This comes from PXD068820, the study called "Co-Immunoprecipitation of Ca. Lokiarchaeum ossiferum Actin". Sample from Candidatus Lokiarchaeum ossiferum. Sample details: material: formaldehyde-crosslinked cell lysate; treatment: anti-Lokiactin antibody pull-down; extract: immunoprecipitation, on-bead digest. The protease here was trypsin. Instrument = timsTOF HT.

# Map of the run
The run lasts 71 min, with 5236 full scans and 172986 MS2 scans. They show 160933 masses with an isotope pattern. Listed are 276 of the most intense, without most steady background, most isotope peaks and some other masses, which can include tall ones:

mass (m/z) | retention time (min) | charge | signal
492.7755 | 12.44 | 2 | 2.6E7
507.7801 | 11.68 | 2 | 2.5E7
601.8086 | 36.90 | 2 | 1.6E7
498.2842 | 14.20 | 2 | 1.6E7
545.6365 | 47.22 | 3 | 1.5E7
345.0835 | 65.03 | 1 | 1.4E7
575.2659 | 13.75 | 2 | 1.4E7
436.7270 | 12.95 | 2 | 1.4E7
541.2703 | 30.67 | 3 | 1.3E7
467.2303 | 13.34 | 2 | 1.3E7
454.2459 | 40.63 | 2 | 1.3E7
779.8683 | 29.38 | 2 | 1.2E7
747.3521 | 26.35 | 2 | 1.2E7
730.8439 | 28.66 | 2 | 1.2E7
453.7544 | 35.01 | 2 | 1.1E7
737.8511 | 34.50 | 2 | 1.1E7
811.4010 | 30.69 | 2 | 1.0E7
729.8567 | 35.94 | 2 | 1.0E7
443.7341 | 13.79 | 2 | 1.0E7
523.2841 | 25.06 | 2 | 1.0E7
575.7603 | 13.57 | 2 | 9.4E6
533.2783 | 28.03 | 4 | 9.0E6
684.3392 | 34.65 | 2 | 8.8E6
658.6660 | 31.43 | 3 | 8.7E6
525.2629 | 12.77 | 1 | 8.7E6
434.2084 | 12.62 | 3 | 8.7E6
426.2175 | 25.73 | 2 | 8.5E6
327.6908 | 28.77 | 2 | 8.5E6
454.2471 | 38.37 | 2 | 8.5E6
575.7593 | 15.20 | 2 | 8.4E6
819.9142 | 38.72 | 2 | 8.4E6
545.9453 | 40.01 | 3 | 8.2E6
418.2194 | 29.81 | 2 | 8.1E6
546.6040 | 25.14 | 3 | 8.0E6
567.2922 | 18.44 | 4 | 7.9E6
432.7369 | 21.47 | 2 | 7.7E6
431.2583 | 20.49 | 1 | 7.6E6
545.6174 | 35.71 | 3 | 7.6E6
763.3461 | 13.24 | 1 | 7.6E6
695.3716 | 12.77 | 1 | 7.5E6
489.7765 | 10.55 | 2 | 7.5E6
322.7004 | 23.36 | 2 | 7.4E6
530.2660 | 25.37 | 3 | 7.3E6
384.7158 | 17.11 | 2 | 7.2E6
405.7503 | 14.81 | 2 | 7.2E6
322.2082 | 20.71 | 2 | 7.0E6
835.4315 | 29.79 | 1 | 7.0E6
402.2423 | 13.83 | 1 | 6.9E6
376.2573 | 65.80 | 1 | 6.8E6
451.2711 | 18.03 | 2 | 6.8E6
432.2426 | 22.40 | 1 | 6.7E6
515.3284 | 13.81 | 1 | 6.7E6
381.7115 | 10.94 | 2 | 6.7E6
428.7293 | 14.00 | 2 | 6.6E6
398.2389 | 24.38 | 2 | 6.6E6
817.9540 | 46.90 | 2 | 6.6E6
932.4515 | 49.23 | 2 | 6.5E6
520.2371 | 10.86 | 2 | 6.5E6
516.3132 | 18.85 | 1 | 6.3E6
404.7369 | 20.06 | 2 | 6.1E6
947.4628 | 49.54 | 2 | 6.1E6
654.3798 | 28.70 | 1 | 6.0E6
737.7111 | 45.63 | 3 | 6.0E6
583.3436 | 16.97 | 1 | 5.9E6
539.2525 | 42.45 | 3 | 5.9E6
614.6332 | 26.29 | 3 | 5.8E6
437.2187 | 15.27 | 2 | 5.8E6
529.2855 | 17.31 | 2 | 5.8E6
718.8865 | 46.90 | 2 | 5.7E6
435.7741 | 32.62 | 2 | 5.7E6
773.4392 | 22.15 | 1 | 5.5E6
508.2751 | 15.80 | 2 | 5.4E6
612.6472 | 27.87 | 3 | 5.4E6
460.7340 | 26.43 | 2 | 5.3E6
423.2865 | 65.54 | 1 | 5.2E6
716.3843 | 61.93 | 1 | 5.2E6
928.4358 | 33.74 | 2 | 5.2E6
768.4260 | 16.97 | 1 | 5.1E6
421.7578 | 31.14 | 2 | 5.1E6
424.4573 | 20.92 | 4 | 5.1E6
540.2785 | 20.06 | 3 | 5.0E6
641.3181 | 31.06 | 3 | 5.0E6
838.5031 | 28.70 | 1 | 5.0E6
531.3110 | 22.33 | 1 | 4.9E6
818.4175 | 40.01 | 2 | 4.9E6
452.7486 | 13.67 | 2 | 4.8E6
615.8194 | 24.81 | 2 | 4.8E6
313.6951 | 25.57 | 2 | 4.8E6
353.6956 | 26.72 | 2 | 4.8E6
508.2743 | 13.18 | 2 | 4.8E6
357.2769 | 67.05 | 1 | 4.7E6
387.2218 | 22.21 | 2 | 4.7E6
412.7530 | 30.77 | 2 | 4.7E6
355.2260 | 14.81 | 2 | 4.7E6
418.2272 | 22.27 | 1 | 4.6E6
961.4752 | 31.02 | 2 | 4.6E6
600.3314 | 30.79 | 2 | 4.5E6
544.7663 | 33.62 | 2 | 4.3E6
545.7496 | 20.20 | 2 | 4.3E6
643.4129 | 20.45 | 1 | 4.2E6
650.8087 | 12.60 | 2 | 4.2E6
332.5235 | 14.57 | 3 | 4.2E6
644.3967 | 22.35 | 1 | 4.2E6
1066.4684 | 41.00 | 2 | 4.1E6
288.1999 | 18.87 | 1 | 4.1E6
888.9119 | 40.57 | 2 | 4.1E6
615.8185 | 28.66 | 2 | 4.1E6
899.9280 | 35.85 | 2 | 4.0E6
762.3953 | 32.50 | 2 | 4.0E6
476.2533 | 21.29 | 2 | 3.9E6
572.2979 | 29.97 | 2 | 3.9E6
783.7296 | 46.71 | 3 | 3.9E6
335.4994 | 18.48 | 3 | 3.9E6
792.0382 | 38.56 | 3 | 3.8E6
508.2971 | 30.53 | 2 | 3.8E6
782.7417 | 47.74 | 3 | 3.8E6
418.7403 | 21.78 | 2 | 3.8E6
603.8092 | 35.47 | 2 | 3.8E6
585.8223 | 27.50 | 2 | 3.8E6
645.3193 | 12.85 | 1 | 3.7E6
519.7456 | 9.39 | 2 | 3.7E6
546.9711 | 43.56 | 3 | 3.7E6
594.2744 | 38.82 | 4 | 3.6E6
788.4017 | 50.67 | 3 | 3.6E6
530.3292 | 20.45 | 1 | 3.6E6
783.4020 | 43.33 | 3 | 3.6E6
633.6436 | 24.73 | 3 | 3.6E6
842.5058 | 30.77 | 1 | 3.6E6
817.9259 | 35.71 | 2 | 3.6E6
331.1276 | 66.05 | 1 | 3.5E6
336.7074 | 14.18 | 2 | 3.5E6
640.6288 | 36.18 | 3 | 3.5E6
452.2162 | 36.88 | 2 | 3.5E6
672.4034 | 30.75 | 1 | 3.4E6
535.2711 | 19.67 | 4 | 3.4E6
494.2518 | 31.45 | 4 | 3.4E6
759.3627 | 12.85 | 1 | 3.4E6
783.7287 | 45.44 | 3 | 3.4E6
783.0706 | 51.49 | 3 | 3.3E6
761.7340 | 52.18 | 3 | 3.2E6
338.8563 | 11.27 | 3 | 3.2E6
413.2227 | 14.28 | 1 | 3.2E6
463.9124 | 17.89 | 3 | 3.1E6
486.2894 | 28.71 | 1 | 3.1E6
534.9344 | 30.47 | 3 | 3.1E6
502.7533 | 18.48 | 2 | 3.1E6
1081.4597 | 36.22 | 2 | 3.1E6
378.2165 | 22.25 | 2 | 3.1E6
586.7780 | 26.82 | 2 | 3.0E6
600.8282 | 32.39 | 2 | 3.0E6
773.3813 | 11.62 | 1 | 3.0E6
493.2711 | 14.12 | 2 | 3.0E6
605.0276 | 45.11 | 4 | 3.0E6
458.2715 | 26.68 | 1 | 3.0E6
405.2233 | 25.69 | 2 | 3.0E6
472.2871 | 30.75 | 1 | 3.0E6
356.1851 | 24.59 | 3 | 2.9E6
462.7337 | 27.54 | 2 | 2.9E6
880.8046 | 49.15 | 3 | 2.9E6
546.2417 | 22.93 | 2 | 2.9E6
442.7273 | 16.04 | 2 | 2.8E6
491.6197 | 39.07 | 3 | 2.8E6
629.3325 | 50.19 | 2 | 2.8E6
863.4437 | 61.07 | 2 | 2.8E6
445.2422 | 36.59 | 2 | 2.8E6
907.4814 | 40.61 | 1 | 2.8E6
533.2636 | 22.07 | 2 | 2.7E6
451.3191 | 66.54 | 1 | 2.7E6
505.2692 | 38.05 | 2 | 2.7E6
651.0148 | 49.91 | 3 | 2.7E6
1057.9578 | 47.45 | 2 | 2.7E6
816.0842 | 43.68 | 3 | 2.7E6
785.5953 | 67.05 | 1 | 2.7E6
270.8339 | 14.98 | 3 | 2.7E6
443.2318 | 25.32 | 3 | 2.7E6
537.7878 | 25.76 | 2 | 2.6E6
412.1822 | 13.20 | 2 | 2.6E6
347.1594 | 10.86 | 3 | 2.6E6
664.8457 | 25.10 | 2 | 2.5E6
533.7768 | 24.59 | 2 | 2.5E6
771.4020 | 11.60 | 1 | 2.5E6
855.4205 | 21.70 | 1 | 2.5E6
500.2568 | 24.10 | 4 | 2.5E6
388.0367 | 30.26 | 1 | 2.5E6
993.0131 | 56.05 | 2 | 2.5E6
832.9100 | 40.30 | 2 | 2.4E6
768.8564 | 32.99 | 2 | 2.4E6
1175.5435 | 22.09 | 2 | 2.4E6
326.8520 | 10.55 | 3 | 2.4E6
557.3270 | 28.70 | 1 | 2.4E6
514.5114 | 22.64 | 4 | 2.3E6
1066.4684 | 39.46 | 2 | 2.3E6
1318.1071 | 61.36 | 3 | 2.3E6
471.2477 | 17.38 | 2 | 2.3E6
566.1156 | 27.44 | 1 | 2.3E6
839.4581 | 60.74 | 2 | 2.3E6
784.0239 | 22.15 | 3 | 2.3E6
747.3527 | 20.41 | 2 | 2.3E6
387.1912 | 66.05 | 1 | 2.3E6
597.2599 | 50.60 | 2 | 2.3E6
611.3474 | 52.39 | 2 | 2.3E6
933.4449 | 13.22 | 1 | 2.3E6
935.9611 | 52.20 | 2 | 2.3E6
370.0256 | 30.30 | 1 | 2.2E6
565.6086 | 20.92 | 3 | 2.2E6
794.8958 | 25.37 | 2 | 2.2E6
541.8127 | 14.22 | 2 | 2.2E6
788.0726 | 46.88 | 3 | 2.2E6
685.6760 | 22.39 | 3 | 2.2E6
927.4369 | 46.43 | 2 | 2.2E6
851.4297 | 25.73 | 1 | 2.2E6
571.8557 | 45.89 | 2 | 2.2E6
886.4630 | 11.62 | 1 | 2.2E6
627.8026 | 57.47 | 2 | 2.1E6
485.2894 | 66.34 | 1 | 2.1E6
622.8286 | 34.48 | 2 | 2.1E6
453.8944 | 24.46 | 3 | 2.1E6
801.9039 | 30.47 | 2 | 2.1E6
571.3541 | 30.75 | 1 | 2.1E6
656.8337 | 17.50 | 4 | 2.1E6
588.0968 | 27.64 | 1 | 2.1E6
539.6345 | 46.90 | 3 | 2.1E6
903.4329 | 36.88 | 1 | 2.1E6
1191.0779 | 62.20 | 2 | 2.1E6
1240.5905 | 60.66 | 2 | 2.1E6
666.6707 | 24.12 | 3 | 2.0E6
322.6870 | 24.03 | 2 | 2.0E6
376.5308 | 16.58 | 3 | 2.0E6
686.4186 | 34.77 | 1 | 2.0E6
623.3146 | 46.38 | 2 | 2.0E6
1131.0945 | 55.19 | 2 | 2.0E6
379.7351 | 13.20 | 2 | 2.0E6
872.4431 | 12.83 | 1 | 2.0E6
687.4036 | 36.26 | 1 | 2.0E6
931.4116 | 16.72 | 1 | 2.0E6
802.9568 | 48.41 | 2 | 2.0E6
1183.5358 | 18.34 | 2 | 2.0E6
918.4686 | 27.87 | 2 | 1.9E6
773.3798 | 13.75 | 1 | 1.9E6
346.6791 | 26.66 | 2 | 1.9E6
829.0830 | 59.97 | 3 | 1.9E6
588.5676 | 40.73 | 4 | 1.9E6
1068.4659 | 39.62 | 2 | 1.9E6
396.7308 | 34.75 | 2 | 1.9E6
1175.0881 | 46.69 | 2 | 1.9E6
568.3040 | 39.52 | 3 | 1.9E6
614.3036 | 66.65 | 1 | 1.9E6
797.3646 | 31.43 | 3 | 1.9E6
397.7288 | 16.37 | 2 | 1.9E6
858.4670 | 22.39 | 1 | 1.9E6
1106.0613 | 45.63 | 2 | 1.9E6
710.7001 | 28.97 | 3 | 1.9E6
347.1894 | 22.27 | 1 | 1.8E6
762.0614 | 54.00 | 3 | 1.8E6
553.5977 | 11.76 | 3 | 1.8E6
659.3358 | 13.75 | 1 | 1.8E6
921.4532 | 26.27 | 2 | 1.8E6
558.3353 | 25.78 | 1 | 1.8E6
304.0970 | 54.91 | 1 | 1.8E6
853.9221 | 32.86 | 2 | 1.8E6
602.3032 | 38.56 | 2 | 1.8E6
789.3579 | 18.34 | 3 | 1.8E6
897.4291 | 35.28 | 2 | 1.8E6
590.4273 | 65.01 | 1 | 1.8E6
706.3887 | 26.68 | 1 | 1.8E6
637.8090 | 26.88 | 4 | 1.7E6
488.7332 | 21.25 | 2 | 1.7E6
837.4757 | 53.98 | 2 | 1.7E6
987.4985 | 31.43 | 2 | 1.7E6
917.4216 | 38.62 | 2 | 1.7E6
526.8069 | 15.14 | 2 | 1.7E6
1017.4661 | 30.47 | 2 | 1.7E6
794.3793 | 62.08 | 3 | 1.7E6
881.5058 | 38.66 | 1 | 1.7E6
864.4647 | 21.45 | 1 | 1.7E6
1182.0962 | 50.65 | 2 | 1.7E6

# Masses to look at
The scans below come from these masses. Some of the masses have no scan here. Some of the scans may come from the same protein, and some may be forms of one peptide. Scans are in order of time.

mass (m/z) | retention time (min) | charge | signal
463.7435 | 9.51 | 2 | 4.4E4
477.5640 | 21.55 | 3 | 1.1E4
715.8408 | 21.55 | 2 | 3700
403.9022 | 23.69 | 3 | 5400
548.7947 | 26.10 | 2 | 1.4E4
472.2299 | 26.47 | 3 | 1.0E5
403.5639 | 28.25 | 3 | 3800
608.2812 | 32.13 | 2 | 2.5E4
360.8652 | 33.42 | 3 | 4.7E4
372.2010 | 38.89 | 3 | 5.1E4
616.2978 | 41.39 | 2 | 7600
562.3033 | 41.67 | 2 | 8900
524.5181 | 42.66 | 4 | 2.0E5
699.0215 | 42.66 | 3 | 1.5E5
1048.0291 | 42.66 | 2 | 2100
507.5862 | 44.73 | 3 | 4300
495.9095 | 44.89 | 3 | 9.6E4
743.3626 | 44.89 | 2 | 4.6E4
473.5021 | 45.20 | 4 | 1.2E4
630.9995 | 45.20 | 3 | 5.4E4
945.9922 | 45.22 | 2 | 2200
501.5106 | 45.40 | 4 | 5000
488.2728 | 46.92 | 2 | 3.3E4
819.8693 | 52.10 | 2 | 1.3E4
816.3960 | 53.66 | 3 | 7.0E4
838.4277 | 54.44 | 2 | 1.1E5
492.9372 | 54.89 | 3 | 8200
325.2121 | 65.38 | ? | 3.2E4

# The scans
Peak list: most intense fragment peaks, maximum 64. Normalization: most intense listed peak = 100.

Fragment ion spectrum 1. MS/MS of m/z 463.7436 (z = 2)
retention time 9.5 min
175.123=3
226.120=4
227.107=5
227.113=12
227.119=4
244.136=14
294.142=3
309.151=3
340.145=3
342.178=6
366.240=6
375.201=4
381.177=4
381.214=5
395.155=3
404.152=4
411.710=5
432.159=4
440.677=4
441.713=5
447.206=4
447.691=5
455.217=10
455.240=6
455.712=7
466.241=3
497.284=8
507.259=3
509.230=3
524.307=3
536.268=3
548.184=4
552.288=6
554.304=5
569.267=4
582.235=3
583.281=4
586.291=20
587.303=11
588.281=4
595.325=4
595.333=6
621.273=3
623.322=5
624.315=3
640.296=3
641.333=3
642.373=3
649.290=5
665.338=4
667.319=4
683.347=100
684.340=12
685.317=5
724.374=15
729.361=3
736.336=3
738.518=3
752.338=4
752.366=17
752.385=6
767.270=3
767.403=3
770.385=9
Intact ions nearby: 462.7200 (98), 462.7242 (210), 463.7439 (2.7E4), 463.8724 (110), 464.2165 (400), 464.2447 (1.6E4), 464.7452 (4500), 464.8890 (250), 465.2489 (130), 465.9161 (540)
Peak assignments:
* 683.347 = y6
* 586.291 = y5
* 752.366 = b7
* 724.374 = a7
* 244.136 = b2
* 227.113 = b2-NH3
* 455.240 = prec-NH3^2
* 595.333 = a6
* 552.288 = b5
* 342.178 = y6^2
* 623.322 = b6
* 411.710 = y7-NH3^2
* 665.338 = y6-H2O
* 569.267 = y5-NH3
* 375.201 = y3
First choice: SRPPNAER
ID confidence: 0.95
From: 3-ketoacyl-CoA thiolase (NEF87_001314, A0ABY6HRC0)

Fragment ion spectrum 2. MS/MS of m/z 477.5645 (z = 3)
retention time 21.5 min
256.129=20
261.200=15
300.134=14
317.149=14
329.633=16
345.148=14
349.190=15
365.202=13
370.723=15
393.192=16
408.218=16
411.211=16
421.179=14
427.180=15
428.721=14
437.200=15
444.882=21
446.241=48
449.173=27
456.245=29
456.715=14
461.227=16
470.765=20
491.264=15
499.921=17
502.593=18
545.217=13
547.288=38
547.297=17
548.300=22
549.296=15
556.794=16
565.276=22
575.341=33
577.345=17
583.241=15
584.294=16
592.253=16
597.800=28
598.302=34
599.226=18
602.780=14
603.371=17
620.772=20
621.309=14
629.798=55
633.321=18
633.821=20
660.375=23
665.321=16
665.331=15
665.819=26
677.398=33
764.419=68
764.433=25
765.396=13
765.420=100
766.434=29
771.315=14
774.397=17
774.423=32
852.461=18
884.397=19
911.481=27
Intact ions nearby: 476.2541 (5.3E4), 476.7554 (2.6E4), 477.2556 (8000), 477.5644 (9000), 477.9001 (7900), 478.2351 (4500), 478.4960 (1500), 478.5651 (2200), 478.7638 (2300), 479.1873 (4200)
Peak assignments:
* 629.798 = y11^2
* 446.241 = y4
* 547.288 = y5
* 598.302 = y11-CH4SO^2 iso1
* 774.423 = y7
* 456.245 = y8^2
* 597.800 = y11-CH4SO^2
* 449.173 = b4
* 911.481 = y8
* 660.375 = y6
* 633.821 = y12-CH4SO^2 iso1
* 256.129 = b3-CH4SO
* 884.397 = b8
* 633.321 = y12-CH4SO^2
* 665.321 = y12^2
* 349.190 = y3
* 771.315 = b7
* 421.179 = a4
First choice: TAM(ox)EAHNITPMAK
ID confidence: 0.99
From: 3-ketoacyl-CoA thiolase (NEF87_001314, A0ABY6HRC0)

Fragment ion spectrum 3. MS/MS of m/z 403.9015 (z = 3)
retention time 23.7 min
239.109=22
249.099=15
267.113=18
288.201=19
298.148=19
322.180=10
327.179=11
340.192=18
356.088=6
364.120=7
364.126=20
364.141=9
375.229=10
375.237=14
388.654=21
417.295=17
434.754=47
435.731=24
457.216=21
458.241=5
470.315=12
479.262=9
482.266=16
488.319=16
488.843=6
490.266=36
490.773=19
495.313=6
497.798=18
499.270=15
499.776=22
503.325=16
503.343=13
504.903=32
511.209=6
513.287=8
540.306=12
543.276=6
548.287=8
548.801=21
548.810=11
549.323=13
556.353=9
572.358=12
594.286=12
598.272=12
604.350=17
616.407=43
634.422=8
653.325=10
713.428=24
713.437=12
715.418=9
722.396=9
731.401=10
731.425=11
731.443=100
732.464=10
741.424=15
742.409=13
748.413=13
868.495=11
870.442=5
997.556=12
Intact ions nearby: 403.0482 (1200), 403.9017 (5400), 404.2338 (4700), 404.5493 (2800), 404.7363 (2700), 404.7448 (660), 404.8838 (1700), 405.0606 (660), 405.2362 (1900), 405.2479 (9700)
Peak assignments:
* 731.443 = y6
* 434.754 = y7^2
* 616.407 = y5
* 490.266 = y8-H2O^2
* 713.428 = y6-H2O
* 503.325 = y4
* 499.270 = y8^2
* 594.286 = b5
* 540.306 = y9-NH3^2
* 997.556 = y8
* 548.810 = y9^2
* 868.495 = y7
* 479.262 = b4
First choice: LVEHDLSIRK
ID confidence: 0.99
From: 3-ketoacyl-CoA thiolase (NEF87_001314, A0ABY6HRC0)

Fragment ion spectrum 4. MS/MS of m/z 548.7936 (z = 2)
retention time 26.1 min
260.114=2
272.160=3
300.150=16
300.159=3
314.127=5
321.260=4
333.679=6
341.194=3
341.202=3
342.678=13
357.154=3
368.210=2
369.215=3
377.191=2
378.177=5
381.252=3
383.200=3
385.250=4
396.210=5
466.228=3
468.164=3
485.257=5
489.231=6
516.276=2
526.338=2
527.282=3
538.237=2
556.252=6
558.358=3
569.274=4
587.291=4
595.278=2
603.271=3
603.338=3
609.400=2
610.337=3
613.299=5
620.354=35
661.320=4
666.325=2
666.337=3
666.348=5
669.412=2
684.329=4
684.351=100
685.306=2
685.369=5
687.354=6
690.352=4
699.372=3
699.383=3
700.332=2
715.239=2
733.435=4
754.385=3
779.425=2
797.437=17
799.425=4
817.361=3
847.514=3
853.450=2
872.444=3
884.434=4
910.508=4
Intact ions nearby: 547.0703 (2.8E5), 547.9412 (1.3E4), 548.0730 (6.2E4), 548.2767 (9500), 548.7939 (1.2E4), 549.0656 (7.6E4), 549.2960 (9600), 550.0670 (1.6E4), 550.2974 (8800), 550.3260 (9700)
Peak assignments:
* 684.351 = y6
* 620.354 = y6-CH4SO
* 797.437 = y7
* 342.678 = y6^2
* 587.291 = y5
* 910.508 = y8
* 733.435 = y7-CH4SO
* 272.160 = a3
* 300.159 = b3
* 341.194 = y3
First choice: GEIIPVM(ox)GHK
ID confidence: 0.50
Not ruled out: GELIPVM(ox)GHK (0.50)
From: 3-ketoacyl-CoA thiolase (NEF87_001314, A0ABY6HRC0)

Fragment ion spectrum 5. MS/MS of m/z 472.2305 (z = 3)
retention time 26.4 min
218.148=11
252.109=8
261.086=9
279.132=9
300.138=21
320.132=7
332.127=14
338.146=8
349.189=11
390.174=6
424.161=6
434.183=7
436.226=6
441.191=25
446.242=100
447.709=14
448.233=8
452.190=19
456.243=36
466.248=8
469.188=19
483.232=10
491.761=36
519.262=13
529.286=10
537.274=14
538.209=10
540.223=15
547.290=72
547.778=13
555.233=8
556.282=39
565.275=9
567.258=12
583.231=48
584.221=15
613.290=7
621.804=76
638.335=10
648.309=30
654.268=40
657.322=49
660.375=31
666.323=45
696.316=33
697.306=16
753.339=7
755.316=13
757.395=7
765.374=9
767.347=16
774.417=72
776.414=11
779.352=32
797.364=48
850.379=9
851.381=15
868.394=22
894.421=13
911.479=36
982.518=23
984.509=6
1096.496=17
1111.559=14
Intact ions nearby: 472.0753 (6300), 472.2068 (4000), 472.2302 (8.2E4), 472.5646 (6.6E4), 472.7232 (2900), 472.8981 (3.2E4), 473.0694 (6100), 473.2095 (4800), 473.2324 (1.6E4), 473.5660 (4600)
Against scan 2, the neutral mass is about 16.00 Da lighter. Recurring here: that scan's y3, y4, y5, y6, y7, y8 and y8^2. Shifted by that mass, divided by the ion's charge: that scan's b7 to 755.316, b8 to 868.394, y11^2 to 621.804, y12^2 to 657.322.
Peak assignments:
* 446.242 = y4
* 621.804 = y11^2
* 547.290 = y5
* 774.417 = y7
* 657.322 = y12^2
* 556.282 = y10^2
* 911.479 = y8
* 491.761 = y9^2
* 456.243 = y8^2
* 660.375 = y6
* 648.309 = y12-H2O^2
* 982.518 = y9
* 868.394 = b8
* 300.138 = internal-PMA
* 469.188 = internal-MEAH
* 452.190 = internal-EAHN
* 851.381 = b8-NH3
* 1111.559 = y10
* 332.127 = internal-AME
* 547.778 = y10-NH3^2
* 755.316 = b7
* 218.148 = y2
* 349.189 = y3
* 529.286 = y5-H2O
* 850.379 = b8-H2O
* 338.146 = internal-EAH
* 252.109 = internal-HN
* 613.290 = y11-NH3^2
* 757.395 = y7-NH3
First choice: TAMEAHNITPMAK
ID confidence: 0.99
From: 3-ketoacyl-CoA thiolase (NEF87_001314, A0ABY6HRC0)

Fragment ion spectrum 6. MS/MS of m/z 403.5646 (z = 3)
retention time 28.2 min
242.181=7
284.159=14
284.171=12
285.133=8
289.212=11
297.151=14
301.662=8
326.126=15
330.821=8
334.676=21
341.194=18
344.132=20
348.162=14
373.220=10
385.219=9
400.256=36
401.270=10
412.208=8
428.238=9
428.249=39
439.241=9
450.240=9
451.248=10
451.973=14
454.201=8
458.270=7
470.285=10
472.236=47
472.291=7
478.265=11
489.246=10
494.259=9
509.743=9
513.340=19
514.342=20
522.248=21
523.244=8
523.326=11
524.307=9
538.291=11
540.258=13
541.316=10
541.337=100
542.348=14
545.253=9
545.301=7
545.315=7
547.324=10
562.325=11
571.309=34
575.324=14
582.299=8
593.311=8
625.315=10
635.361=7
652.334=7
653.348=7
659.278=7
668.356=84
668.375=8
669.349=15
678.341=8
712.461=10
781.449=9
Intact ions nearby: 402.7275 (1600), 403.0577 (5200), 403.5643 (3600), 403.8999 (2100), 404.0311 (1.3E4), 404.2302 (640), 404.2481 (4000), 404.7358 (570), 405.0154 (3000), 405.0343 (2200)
Peak assignments:
* 541.337 = b5
* 668.356 = y6
* 472.236 = y4
* 428.249 = b4
* 400.256 = a4
* 571.309 = y5
* 522.248 = internal-PVMGH
* 334.676 = y6^2
* 513.340 = a5
* 341.194 = y3
* 326.126 = internal-MGH
* 297.151 = b3-H2O
* 284.171 = y2
* 523.326 = b5-H2O
* 781.449 = y7
* 524.307 = b5-NH3
First choice: KGEIIPVMGHK
ID confidence: 0.95
From: 3-ketoacyl-CoA thiolase (NEF87_001314, A0ABY6HRC0)

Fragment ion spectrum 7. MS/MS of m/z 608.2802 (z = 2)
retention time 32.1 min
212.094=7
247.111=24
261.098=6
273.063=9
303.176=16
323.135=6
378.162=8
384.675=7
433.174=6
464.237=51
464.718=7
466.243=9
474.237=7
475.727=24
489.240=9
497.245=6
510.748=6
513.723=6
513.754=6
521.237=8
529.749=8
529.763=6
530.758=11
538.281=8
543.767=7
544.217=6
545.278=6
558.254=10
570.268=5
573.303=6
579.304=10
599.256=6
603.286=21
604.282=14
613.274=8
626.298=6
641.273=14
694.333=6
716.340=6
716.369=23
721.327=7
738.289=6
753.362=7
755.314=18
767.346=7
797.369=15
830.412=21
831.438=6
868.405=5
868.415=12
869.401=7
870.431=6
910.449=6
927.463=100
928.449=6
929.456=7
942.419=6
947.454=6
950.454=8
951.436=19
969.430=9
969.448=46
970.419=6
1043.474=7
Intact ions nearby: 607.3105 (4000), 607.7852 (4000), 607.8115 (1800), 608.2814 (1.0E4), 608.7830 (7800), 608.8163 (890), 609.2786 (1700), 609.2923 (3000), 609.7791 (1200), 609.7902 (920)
Compared with scan 5, the neutral mass is about 199.12 Da lighter. Shared peaks include that scan's b7 and b8. Moved by the same mass: scan 5's y4 to 247.111 (y2 here).
Peak assignments:
* 969.448 = b9
* 247.111 = y2
* 951.436 = b9-H2O
* 755.314 = b7
* 641.273 = b6
* 558.254 = y5-NH3
* 466.243 = internal-HNIT
* 378.162 = b7^2
* 613.274 = a6
* 1043.474 = y9
* 513.723 = y9-NH3^2
* 738.289 = b7-NH3
* 433.174 = b4
* 694.333 = y6-H2O
* 868.405 = b8
First choice: TAMEAHNITPM
ID confidence: 0.99
From: 3-ketoacyl-CoA thiolase (NEF87_001314, A0ABY6HRC0)

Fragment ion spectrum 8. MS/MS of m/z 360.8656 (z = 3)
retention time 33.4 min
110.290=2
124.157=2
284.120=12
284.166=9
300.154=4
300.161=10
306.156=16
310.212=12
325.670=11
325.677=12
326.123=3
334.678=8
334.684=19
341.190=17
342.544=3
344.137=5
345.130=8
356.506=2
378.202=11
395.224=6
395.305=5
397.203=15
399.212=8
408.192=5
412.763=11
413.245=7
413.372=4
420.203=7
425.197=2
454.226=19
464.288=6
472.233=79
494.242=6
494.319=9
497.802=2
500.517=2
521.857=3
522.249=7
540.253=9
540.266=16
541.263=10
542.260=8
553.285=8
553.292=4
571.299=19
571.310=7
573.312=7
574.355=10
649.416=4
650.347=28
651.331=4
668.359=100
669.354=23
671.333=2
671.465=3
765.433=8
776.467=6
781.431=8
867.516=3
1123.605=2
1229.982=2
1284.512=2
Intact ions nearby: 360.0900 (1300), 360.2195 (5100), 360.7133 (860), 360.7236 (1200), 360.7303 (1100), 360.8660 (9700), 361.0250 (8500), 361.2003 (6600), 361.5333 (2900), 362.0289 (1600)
Peak assignments:
* 668.359 = y6
* 472.233 = y4
* 571.299 = y5
* 341.190 = y3
* 310.212 = internal-IPV
* 781.431 = y7
* 334.678 = y6^2
* 522.249 = internal-PVMGH
* 413.245 = b4
* 395.224 = b4-H2O
* 300.154 = b3
* 651.331 = y6-NH3
* 425.197 = internal-VMGH
First choice: GEIIPVMGHK
ID confidence: 0.50
Not ruled out: GELIPVMGHK (0.50)
From: 3-ketoacyl-CoA thiolase (NEF87_001314, A0ABY6HRC0)

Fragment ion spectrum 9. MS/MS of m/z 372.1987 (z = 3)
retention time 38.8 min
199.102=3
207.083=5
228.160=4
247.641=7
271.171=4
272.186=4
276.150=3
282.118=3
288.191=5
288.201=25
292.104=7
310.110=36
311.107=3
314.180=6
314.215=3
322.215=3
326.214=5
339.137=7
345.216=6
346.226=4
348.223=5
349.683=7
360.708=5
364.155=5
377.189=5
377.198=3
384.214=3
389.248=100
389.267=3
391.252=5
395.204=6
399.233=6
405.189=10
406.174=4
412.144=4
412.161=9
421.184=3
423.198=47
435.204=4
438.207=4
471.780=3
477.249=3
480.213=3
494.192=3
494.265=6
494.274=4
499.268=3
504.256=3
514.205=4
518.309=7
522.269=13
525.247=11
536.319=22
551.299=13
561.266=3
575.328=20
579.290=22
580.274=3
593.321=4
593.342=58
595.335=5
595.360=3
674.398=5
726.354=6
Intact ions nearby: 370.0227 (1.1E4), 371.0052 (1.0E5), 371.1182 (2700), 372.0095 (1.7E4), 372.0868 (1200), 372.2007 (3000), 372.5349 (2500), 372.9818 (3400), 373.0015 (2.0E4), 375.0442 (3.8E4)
Peak assignments:
* 389.248 = y3
* 593.342 = y5
* 423.198 = b4
* 310.110 = b3
* 288.201 = y2
* 536.319 = y4
* 579.290 = b6
* 575.328 = y5-H2O
* 522.269 = b5
* 405.189 = b4-H2O
* 292.104 = b3-H2O
* 518.309 = y4-H2O
* 395.204 = a4
* 726.354 = b7
* 674.398 = y6-H2O
* 494.274 = a5
* 282.118 = a3
* 504.256 = b5-H2O
* 471.780 = y8^2
First choice: GDHLVGFTLR
ID confidence: 0.90
From: 3-ketoacyl-CoA thiolase (NEF87_001314, A0ABY6HRC0)

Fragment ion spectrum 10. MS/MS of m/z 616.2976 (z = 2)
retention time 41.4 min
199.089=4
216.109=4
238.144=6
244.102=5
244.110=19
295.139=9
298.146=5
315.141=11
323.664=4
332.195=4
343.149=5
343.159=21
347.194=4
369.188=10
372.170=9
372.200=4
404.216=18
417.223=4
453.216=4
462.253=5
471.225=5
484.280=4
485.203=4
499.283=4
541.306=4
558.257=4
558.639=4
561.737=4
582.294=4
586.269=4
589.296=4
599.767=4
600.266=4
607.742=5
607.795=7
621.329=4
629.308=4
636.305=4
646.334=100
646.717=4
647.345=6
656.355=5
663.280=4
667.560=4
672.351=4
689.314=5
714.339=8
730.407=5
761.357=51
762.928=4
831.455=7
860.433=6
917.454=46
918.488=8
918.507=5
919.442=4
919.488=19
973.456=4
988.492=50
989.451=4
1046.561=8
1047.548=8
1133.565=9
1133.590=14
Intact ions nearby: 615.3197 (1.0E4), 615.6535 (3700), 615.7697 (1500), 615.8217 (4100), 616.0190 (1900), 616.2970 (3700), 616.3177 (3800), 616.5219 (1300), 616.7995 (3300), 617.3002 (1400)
Peak assignments:
* 646.334 = y6
* 761.357 = y7
* 988.492 = y10
* 917.454 = y9
* 244.110 = b2
* 315.141 = b3
* 372.170 = b4
* 607.795 = prec-NH3^2
* 860.433 = y8
* 462.253 = y4
* 216.109 = a2
* 586.269 = b6
* 629.308 = y6-NH3
* 453.216 = b5-H2O
First choice: GWAGVDPSVMGR
ID confidence: 0.99
From: 3-ketoacyl-CoA thiolase (NEF87_001314, A0ABY6HRC0)

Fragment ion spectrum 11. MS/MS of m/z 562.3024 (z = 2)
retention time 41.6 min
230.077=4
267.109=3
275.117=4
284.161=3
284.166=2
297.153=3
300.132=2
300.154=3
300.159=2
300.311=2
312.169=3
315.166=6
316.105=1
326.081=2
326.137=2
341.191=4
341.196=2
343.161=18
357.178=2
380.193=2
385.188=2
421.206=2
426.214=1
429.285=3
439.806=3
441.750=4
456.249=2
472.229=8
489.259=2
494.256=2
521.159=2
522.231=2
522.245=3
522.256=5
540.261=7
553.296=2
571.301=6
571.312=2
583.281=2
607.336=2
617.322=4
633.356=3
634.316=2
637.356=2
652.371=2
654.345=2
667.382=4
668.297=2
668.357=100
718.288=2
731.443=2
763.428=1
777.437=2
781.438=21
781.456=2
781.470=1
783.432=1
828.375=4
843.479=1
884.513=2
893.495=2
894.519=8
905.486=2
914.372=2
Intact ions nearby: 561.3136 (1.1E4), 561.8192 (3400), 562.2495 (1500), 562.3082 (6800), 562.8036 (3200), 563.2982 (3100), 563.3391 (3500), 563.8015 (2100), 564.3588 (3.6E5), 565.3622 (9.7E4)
Relative to scan 6, this peptide measures about 85.08 Da lighter. Shared peaks include scan 6's y3, y4, y5, y6 and y7. Moved by the same mass: scan 6's b4 to 343.161 (b3 here), b5 to 456.249 (b4 here).
Peak assignments:
* 668.357 = y6
* 781.438 = y7
* 343.161 = b3
* 894.519 = y8
* 472.229 = y4
* 315.166 = a3
* 571.301 = y5
* 230.077 = b2
* 341.191 = y3
* 522.245 = internal-PVMGH
* 652.371 = b6
* 456.249 = b4
* 553.296 = b5
* 385.188 = internal-PVMG
First choice: (carb)-GEIIPVMGHK
ID confidence: 0.85
From: 3-ketoacyl-CoA thiolase (NEF87_001314, A0ABY6HRC0)

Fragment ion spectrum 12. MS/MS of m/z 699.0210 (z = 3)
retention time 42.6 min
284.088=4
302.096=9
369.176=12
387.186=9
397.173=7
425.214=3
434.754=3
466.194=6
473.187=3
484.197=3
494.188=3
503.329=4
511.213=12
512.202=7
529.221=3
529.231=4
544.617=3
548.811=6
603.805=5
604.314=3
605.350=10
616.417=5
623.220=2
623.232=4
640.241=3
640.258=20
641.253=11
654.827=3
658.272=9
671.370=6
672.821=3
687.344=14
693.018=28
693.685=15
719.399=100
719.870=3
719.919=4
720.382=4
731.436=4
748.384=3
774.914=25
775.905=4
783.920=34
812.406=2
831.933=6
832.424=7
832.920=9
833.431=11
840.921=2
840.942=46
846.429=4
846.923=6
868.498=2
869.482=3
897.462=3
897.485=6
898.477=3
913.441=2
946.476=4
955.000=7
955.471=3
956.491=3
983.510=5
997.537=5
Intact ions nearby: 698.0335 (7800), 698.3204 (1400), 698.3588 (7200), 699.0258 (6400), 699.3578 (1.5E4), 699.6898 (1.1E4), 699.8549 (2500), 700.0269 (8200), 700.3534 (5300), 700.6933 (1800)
Against scan 3, the neutral mass is about 885.36 Da heavier. Recurring here: scan 3's y4, y5, y6, y7, y7^2, y8 and y9^2.
Peak assignments:
* 719.399 = y12^2
* 840.942 = y14^2
* 783.920 = y13^2
* 693.018 = prec-H2O^3
* 774.914 = y13-H2O^2
* 640.258 = b6-H2O
* 511.213 = b5-H2O
* 641.253 = b6-NH3
* 605.350 = y10^2
* 302.096 = b3
* 658.272 = b6
* 832.920 = y14-NH3^2 iso1
* 955.000 = y16^2
* 397.173 = b4-H2O
* 512.202 = b5-NH3
* 832.424 = y14-NH3^2
* 548.811 = y9^2
* 897.485 = y15^2
* 831.933 = y14-H2O^2
* 616.417 = y5
* 983.510 = y17^2
* 997.537 = y8
* 503.329 = y4
* 731.436 = y6
* 946.476 = y16-NH3^2
* 284.088 = b3-H2O
* 529.221 = b5
* 434.754 = y7^2
* 868.498 = y7
First choice: EGDLNEPMLVEHDLSIRK
ID confidence: 0.99
From: 3-ketoacyl-CoA thiolase (NEF87_001314, A0ABY6HRC0)

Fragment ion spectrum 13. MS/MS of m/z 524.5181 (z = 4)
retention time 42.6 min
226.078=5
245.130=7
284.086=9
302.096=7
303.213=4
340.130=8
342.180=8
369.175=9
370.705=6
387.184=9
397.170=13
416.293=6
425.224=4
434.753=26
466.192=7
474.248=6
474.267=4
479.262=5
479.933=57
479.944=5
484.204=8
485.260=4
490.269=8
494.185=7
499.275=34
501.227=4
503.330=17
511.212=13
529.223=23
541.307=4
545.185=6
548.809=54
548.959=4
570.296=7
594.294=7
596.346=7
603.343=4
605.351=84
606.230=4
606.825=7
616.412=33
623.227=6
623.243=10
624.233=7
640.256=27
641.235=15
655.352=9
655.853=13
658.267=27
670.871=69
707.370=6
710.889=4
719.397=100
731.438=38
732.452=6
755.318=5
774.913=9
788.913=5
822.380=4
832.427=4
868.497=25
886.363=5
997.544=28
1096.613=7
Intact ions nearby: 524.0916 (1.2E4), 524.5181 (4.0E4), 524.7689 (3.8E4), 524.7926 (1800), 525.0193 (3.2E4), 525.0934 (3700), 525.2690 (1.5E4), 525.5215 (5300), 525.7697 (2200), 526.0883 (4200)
The same neutral mass as scan 12, at another charge and at about the same time. Shared peaks include scan 12's y5, y6, y7, y7^2, y8, y9^2, y10^2 and y12^2.
Peak assignments:
* 719.397 = y12^2
* 605.351 = y10^2
* 670.871 = y11^2
* 479.933 = y12^3
* 548.809 = y9^2
* 731.438 = y6
* 499.275 = y8^2
* 616.412 = y5
* 997.544 = y8
* 658.267 = b6
* 640.256 = b6-H2O
* 434.753 = y7^2
* 868.497 = y7
* 529.223 = b5
* 503.330 = y4
* 641.235 = b6-NH3
* 397.170 = b4-H2O
* 511.212 = b5-H2O
* 284.086 = b3-H2O
* 774.913 = y13-H2O^2
* 490.269 = y8-H2O^2
* 1096.613 = y9
* 570.296 = internal-PMLVE
* 245.130 = internal-ML
* 302.096 = b3
* 596.346 = y10-H2O^2
* 416.293 = y3
* 479.262 = internal-LVEH
* 886.363 = b8
* 755.318 = b7
* 832.427 = y14-NH3^2
* 710.889 = y12-NH3^2
* 501.227 = a5
* 303.213 = y2
First choice: EGDLNEPMLVEHDLSIRK
ID confidence: 0.99
From: 3-ketoacyl-CoA thiolase (NEF87_001314, A0ABY6HRC0)

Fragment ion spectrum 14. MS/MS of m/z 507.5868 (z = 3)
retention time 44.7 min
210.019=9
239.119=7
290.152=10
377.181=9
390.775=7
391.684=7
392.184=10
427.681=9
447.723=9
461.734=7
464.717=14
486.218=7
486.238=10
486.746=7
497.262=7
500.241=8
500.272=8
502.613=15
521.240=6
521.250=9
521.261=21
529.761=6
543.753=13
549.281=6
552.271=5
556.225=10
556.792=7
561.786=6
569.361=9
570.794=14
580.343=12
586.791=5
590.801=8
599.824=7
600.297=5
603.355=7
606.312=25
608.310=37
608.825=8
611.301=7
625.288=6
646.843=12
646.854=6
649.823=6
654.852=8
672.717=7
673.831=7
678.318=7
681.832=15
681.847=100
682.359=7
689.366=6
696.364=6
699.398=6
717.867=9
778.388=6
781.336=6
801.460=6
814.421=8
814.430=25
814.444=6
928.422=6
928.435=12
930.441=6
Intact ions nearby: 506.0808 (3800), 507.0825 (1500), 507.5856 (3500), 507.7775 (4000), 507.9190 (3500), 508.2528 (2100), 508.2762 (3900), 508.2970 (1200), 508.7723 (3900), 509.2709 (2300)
Peak assignments:
* 681.847 = y12^2
* 608.310 = y11^2
* 543.753 = b10^2
* 500.272 = y9^2
* 649.823 = b12^2
* 600.297 = b11^2
First choice: SAFSEVRGDHLVGF
ID confidence: 0.90
From: 3-ketoacyl-CoA thiolase (NEF87_001314, A0ABY6HRC0)

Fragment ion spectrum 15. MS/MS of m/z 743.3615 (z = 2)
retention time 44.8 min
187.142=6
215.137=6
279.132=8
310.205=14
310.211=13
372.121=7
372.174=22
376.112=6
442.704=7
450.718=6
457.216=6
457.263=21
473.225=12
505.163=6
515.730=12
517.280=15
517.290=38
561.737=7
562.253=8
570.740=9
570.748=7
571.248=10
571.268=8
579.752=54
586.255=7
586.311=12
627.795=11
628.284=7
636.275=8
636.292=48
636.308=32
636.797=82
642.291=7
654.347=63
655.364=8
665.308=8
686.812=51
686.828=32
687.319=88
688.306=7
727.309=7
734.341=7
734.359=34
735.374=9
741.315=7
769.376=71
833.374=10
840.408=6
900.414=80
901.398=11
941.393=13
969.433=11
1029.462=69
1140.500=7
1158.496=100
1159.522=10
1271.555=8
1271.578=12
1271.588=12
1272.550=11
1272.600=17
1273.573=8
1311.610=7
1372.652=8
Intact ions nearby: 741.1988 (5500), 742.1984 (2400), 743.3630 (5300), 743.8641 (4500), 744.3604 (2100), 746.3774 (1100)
Peak assignments:
* 1158.496 = y9
* 900.414 = y7
* 769.376 = y6
* 1029.462 = y8
* 654.347 = y5
* 579.752 = y9^2
* 686.812 = y11^2
* 636.292 = y10^2
* 517.290 = y4
* 734.359 = prec-H2O^2
* 372.174 = internal-IEE
* 457.263 = b4
* 1272.600 = y10 iso1
* 310.211 = b3-H2O
* 1271.588 = y10
* 473.225 = internal-TIEE
* 586.311 = b5
* 969.433 = b8
* 571.248 = y9-NH3^2
* 1372.652 = y11
* 1140.500 = y9-H2O
* 570.748 = y9-H2O^2
* 1311.610 = b11
* 450.718 = y7^2
* 215.137 = b2
* 505.163 = internal-EEMD
* 187.142 = a2
First choice: ITIEEMDHWGVR
ID confidence: 0.99
From: 3-ketoacyl-CoA thiolase (NEF87_001314, A0ABY6HRC0)

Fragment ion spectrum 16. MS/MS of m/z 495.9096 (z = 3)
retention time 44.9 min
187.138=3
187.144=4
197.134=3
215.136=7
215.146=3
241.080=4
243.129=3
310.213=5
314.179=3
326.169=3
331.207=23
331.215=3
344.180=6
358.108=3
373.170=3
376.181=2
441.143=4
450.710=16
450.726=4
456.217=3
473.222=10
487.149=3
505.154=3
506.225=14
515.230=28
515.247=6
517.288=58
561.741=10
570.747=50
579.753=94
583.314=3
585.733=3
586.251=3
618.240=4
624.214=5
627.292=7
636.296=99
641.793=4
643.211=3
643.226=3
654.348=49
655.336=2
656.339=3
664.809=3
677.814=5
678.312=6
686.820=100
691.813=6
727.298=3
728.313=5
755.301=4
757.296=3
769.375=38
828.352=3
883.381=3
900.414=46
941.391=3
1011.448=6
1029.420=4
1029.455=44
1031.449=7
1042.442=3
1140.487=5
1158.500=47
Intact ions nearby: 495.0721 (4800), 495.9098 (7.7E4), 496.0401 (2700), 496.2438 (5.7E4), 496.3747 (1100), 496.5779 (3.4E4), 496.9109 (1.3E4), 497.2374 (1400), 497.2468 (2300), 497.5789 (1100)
Same neutral mass as scan 15, in a different charge state and at about the same time. Recurring here: scan 15's y6, y7, y7^2, y8, y9, y9^2, y10^2 and y11^2.
Peak assignments:
* 686.820 = y11^2
* 636.296 = y10^2
* 579.753 = y9^2
* 517.288 = y4
* 570.747 = y9-H2O^2
* 654.348 = y5
* 1158.500 = y9
* 900.414 = y7
* 1029.455 = y8
* 769.375 = y6
* 515.230 = y8^2
* 331.207 = y3
* 450.710 = y7^2
* 506.225 = y8-H2O^2
* 473.222 = internal-TIEE
* 215.136 = b2
* 627.292 = y10-H2O^2
* 678.312 = y11-NH3^2
* 344.180 = internal-TIE
* 1011.448 = y8-H2O
* 677.814 = y11-H2O^2
* 310.213 = b3-H2O
* 1140.487 = y9-H2O
* 187.144 = a2
* 314.179 = y3-NH3
* 326.169 = internal-TIE-H2O
* 883.381 = y7-NH3
* 376.181 = y6-H2O^2
First choice: ITIEEMDHWGVR
ID confidence: 0.99
From: 3-ketoacyl-CoA thiolase (NEF87_001314, A0ABY6HRC0)

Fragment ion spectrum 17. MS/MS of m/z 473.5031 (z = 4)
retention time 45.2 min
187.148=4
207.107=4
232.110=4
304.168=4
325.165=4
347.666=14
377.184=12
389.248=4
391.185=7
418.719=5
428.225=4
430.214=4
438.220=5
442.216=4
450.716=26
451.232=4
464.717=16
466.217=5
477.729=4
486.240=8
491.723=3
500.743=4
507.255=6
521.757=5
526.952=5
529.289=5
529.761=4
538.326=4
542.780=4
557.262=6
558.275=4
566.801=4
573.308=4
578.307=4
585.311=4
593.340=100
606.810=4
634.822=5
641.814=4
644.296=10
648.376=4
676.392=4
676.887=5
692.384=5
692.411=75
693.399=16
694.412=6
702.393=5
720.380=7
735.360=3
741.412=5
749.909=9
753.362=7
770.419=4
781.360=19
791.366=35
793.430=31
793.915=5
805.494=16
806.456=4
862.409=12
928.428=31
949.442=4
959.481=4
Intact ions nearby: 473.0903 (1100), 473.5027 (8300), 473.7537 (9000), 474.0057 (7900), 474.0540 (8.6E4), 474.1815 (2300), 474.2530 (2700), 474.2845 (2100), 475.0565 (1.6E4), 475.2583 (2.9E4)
Peak assignments:
* 593.340 = y5
* 692.411 = y6
* 793.430 = y14^2
* 805.494 = y7
* 749.909 = y13^2
* 466.217 = b9-H2O^2
* 529.289 = y9^2
* 676.887 = y12-NH3^2
* 676.392 = y12-H2O^2
* 578.307 = y15^3
* 389.248 = y3
* 949.442 = b9
* 304.168 = internal-VGF
* 428.225 = internal-VRGD
First choice: SAFSEVRGDHLVGFTLR
ID confidence: 0.99
From: 3-ketoacyl-CoA thiolase (NEF87_001314, A0ABY6HRC0)

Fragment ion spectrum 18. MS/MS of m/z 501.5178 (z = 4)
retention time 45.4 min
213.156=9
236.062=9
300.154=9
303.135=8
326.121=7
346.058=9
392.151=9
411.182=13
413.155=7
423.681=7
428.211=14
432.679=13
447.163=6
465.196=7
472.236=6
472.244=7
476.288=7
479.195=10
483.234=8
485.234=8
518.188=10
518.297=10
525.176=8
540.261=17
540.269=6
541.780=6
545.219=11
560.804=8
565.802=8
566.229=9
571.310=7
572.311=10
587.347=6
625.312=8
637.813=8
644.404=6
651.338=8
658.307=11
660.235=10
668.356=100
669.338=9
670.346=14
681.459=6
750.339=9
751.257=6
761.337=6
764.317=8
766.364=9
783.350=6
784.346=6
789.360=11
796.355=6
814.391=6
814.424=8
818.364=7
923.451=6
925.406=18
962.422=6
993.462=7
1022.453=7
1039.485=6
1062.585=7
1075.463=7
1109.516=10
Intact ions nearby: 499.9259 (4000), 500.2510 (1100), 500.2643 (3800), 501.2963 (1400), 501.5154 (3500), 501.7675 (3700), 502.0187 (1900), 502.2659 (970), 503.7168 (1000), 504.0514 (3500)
Against scan 6, this peptide measures about 794.37 Da heavier. Recurring here: that scan's y4, y5 and y6.
Peak assignments:
* 668.356 = y6
* 428.211 = b4
* 411.182 = b4-NH3
* 1109.516 = b10
* 300.154 = internal-GEI
* 485.234 = b5
* 651.338 = y6-NH3
* 571.310 = y5
* 1062.585 = y10-H2O
* 472.236 = y4
* 923.451 = b8
First choice: ALNEGYFKGEIIPVMGHK
ID confidence: 0.90
From: 3-ketoacyl-CoA thiolase (NEF87_001314, A0ABY6HRC0)

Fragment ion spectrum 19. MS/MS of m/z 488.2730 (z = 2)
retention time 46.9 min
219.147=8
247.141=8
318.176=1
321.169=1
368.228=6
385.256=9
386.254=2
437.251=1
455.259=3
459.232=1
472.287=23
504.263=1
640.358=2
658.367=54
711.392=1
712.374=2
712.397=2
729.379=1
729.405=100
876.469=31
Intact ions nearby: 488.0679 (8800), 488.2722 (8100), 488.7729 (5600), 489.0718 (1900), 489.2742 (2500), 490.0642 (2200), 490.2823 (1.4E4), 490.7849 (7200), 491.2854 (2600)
Peak assignments:
* 729.405 = y6
* 658.367 = y5
* 876.469 = y7
* 472.287 = y4
* 385.256 = y3
* 247.141 = b2
* 219.147 = a2
* 368.228 = y3-NH3
* 455.259 = y4-NH3
* 640.358 = y5-H2O
* 712.374 = y6-NH3
* 318.176 = b3
* 504.263 = b4
* 711.392 = y6-H2O
* 321.169 = y5-NH3^2
First choice: VFAWSPIR
ID confidence: 0.99
From: Archaeal histone A (NEF87_003109, A0ABY6HTI7)

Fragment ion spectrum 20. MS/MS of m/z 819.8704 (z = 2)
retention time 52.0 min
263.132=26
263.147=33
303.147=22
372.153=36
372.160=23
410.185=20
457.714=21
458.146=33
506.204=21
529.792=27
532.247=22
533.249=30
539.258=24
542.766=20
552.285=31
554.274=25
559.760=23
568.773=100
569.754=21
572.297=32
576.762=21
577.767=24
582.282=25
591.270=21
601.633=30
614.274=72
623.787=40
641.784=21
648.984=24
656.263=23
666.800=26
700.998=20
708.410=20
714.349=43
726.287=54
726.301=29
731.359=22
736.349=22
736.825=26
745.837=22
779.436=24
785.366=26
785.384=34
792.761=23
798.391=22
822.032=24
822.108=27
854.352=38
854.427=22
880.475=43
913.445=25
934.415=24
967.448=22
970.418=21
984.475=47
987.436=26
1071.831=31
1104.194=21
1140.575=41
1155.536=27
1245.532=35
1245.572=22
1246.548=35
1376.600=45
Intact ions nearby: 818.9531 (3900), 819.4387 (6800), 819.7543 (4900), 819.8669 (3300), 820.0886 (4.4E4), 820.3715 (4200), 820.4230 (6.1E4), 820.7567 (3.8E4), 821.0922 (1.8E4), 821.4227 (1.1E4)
Peak assignments:
* 984.475 = b12
* 1376.600 = b15
* 714.349 = b8
* 854.352 = y8
* 372.153 = b5-H2O
* 785.384 = b9
* 263.147 = y2
* 726.301 = y6
* 582.282 = b7-H2O
* 913.445 = b11
* 967.448 = b12-NH3
* 1245.572 = b14
First choice: AGSSSPLNAGAATC(cam)MLM
ID confidence: 0.80
From: 3-ketoacyl-CoA thiolase (NEF87_001314, A0ABY6HRC0), if the peptide is right

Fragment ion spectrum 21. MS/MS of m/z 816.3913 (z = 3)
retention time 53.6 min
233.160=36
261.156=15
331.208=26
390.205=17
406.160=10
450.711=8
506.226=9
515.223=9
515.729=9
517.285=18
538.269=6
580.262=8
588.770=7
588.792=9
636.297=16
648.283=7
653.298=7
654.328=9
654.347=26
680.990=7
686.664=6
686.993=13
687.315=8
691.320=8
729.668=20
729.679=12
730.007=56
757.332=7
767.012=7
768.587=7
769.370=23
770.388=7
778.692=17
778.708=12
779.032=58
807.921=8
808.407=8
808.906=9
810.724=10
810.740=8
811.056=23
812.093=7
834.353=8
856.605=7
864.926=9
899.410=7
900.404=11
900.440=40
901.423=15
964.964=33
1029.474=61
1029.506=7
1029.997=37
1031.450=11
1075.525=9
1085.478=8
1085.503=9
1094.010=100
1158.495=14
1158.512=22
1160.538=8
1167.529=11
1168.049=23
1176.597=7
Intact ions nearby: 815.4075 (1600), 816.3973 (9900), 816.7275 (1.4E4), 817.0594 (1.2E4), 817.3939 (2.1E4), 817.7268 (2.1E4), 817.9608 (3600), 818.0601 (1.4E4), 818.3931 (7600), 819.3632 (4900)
Relative to scan 15, this peptide measures about 961.44 Da heavier. The peaks in common include scan 15's y4, y5, y6, y7, y7^2, y8, y9 and y10^2. Moved by the same mass, divided by the ion's charge: that scan's b2 to 1176.597 (b10 here), y11^2 to 1167.529 (y19^2 here).
Peak assignments:
* 1094.010 = y18^2
* 1029.474 = y8
* 900.440 = y15^2
* 964.964 = y16^2
* 654.347 = y5
* 331.208 = y3
* 811.056 = prec-NH3^3 iso1
* 769.370 = y6
* 1158.512 = y19-H2O^2
* 729.668 = y18^3
* 517.285 = y4
* 390.205 = b3
* 778.692 = y19^3
* 636.297 = y10^2
* 261.156 = b2
* 1158.495 = y9
* 900.404 = y7
* 1167.529 = y19^2
* 406.160 = internal-FEE
* 810.724 = prec-NH3^3
* 506.226 = y8-H2O^2
* 1075.525 = b9
* 515.729 = y8^2 iso1
* 1085.503 = y18-NH3^2
* 864.926 = y14^2
* 515.223 = y8^2
* 588.792 = b10^2
* 834.353 = b7
* 450.711 = y7^2
* 1176.597 = b10
* 648.283 = b5
* 538.269 = b9^2
First choice: LFEEEADKITIEEMDHWGVR
ID confidence: 0.99
From: 3-ketoacyl-CoA thiolase (NEF87_001314, A0ABY6HRC0)

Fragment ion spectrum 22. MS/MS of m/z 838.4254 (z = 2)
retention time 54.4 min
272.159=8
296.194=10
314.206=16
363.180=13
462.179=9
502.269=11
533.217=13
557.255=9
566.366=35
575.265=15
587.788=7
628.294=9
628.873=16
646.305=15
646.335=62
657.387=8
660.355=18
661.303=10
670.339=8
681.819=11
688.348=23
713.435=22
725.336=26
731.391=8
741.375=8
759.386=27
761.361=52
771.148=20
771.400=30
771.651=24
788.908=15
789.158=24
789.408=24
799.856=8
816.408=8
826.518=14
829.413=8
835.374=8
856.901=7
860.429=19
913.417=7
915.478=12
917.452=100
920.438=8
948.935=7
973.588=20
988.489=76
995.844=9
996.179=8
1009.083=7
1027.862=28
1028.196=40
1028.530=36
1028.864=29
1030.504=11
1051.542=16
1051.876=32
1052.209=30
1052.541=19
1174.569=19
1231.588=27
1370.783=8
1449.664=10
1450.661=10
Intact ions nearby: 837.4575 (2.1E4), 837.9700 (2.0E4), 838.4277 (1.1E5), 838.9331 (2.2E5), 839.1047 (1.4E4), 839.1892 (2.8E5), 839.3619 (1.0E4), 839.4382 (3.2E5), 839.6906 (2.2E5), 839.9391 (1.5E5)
Relative to scan 10, this peptide measures about 444.26 Da heavier. Recurring here: that scan's y6, y7, y8, y9 and y10. Moved by the same mass: that scan's b3 to 759.386 (b7 here), b4 to 816.408 (b8 here), b6 to 1030.504 (b10 here).
Peak assignments:
* 917.452 = y9
* 988.489 = y10
* 646.335 = y6
* 761.361 = y7
* 759.386 = b7
* 1231.588 = y12
* 725.336 = y14^2
* 688.348 = b6
* 1174.569 = y11
* 860.429 = y8
* 660.355 = a6
* 314.206 = b3
* 363.180 = y3
* 915.478 = b9
* 502.269 = b5
* 1030.504 = b10
* 681.819 = y13^2
* 1450.661 = y14 iso1
* 1449.664 = y14
* 296.194 = b3-H2O
* 462.179 = internal-SMGW
* 670.339 = b6-H2O
* 741.375 = b7-H2O
* 816.408 = b8
* 731.391 = a7
* 829.413 = prec-H2O^2
* 587.788 = y11^2
First choice: IISMGWAGVDPSVMGR
ID confidence: 0.99
From: 3-ketoacyl-CoA thiolase (NEF87_001314, A0ABY6HRC0)

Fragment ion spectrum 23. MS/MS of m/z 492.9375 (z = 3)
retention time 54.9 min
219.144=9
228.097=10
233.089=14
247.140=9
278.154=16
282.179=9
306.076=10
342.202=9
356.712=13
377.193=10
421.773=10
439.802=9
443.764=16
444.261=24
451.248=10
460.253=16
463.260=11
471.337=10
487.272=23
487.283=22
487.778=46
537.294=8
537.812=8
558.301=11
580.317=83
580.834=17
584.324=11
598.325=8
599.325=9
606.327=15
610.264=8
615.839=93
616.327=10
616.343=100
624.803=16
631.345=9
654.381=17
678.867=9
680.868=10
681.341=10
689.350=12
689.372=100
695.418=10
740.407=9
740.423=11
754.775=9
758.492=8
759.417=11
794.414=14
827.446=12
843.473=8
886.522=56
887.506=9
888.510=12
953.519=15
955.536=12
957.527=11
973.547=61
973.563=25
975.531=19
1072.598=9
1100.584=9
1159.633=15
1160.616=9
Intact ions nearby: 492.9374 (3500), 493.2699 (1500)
Compared with scan 19, this peptide measures about 501.26 Da heavier. Moved by the same mass: that scan's y3 to 886.522 (y7 here), y4 to 973.547 (y8 here), y5 to 1159.633 (y9 here).
Peak assignments:
* 689.372 = y11^2
* 616.343 = y10^2 iso1
* 615.839 = y10^2
* 580.317 = y9^2
* 973.547 = y8
* 886.522 = y7
* 487.283 = y8^2
* 278.154 = y2
* 443.764 = y7^2
* 1159.633 = y9
* 955.536 = y8-H2O
* 957.527 = b8
First choice: VFAWSPIRELMK
ID confidence: 0.99
From: Archaeal histone A (NEF87_003109, A0ABY6HTI7)

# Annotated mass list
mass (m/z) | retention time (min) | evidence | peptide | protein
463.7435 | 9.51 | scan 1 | SRPPNAER | 3-ketoacyl-CoA thiolase (A0ABY6HRC0)
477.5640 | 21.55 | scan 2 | TAM(ox)EAHNITPMAK | 3-ketoacyl-CoA thiolase (A0ABY6HRC0)
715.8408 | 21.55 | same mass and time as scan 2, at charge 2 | TAM(ox)EAHNITPMAK | 3-ketoacyl-CoA thiolase (A0ABY6HRC0)
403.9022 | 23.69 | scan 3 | LVEHDLSIRK | 3-ketoacyl-CoA thiolase (A0ABY6HRC0)
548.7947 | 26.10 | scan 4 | GEIIPVM(ox)GHK (I or L uncertain) | 3-ketoacyl-CoA thiolase (A0ABY6HRC0)
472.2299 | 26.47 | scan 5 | TAMEAHNITPMAK | 3-ketoacyl-CoA thiolase (A0ABY6HRC0)
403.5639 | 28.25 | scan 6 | KGEIIPVMGHK | 3-ketoacyl-CoA thiolase (A0ABY6HRC0)
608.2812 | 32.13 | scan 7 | TAMEAHNITPM | 3-ketoacyl-CoA thiolase (A0ABY6HRC0)
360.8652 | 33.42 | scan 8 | GEIIPVMGHK (I or L uncertain) | 3-ketoacyl-CoA thiolase (A0ABY6HRC0)
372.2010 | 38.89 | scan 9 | GDHLVGFTLR | 3-ketoacyl-CoA thiolase (A0ABY6HRC0)
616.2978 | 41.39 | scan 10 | GWAGVDPSVMGR | 3-ketoacyl-CoA thiolase (A0ABY6HRC0)
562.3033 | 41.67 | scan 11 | (carb)-GEIIPVMGHK | 3-ketoacyl-CoA thiolase (A0ABY6HRC0)
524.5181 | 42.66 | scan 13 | EGDLNEPMLVEHDLSIRK | 3-ketoacyl-CoA thiolase (A0ABY6HRC0)
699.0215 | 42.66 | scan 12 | EGDLNEPMLVEHDLSIRK | 3-ketoacyl-CoA thiolase (A0ABY6HRC0)
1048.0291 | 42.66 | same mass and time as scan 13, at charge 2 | EGDLNEPMLVEHDLSIRK | 3-ketoacyl-CoA thiolase (A0ABY6HRC0)
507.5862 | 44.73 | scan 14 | SAFSEVRGDHLVGF | 3-ketoacyl-CoA thiolase (A0ABY6HRC0)
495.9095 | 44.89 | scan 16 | ITIEEMDHWGVR | 3-ketoacyl-CoA thiolase (A0ABY6HRC0)
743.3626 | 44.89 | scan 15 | ITIEEMDHWGVR | 3-ketoacyl-CoA thiolase (A0ABY6HRC0)
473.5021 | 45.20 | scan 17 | SAFSEVRGDHLVGFTLR | 3-ketoacyl-CoA thiolase (A0ABY6HRC0)
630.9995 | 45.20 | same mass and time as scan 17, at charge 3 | SAFSEVRGDHLVGFTLR | 3-ketoacyl-CoA thiolase (A0ABY6HRC0)
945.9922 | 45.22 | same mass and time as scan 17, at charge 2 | SAFSEVRGDHLVGFTLR | 3-ketoacyl-CoA thiolase (A0ABY6HRC0)
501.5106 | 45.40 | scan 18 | ALNEGYFKGEIIPVMGHK | 3-ketoacyl-CoA thiolase (A0ABY6HRC0)
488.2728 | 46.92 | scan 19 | VFAWSPIR | Archaeal histone A (A0ABY6HTI7)
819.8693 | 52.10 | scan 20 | AGSSSPLNAGAATC(cam)MLM (uncertain) | 3-ketoacyl-CoA thiolase (A0ABY6HRC0), if the peptide is right
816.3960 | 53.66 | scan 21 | LFEEEADKITIEEMDHWGVR | 3-ketoacyl-CoA thiolase (A0ABY6HRC0)
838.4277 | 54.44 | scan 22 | IISMGWAGVDPSVMGR | 3-ketoacyl-CoA thiolase (A0ABY6HRC0)
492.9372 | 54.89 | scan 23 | VFAWSPIRELMK | Archaeal histone A (A0ABY6HTI7)
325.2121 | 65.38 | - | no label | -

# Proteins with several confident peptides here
- Scans 1, 2, 3, 4, 5, 6, 7, 8, 9, 10, 11, 12, 13, 14, 15, 16, 17, 18, 21 and 22: 15 peptides of 3-ketoacyl-CoA thiolase (NEF87_001314, A0ABY6HRC0). These scans cover residues 20-44, 179-198, 206-241 and 305-333 of its 437 residues. Scan 20 may belong here too.
- Scans 19 and 23: 2 peptides of Archaeal histone A (NEF87_003109, A0ABY6HTI7). These scans cover residues 3-14 of its 69 residues.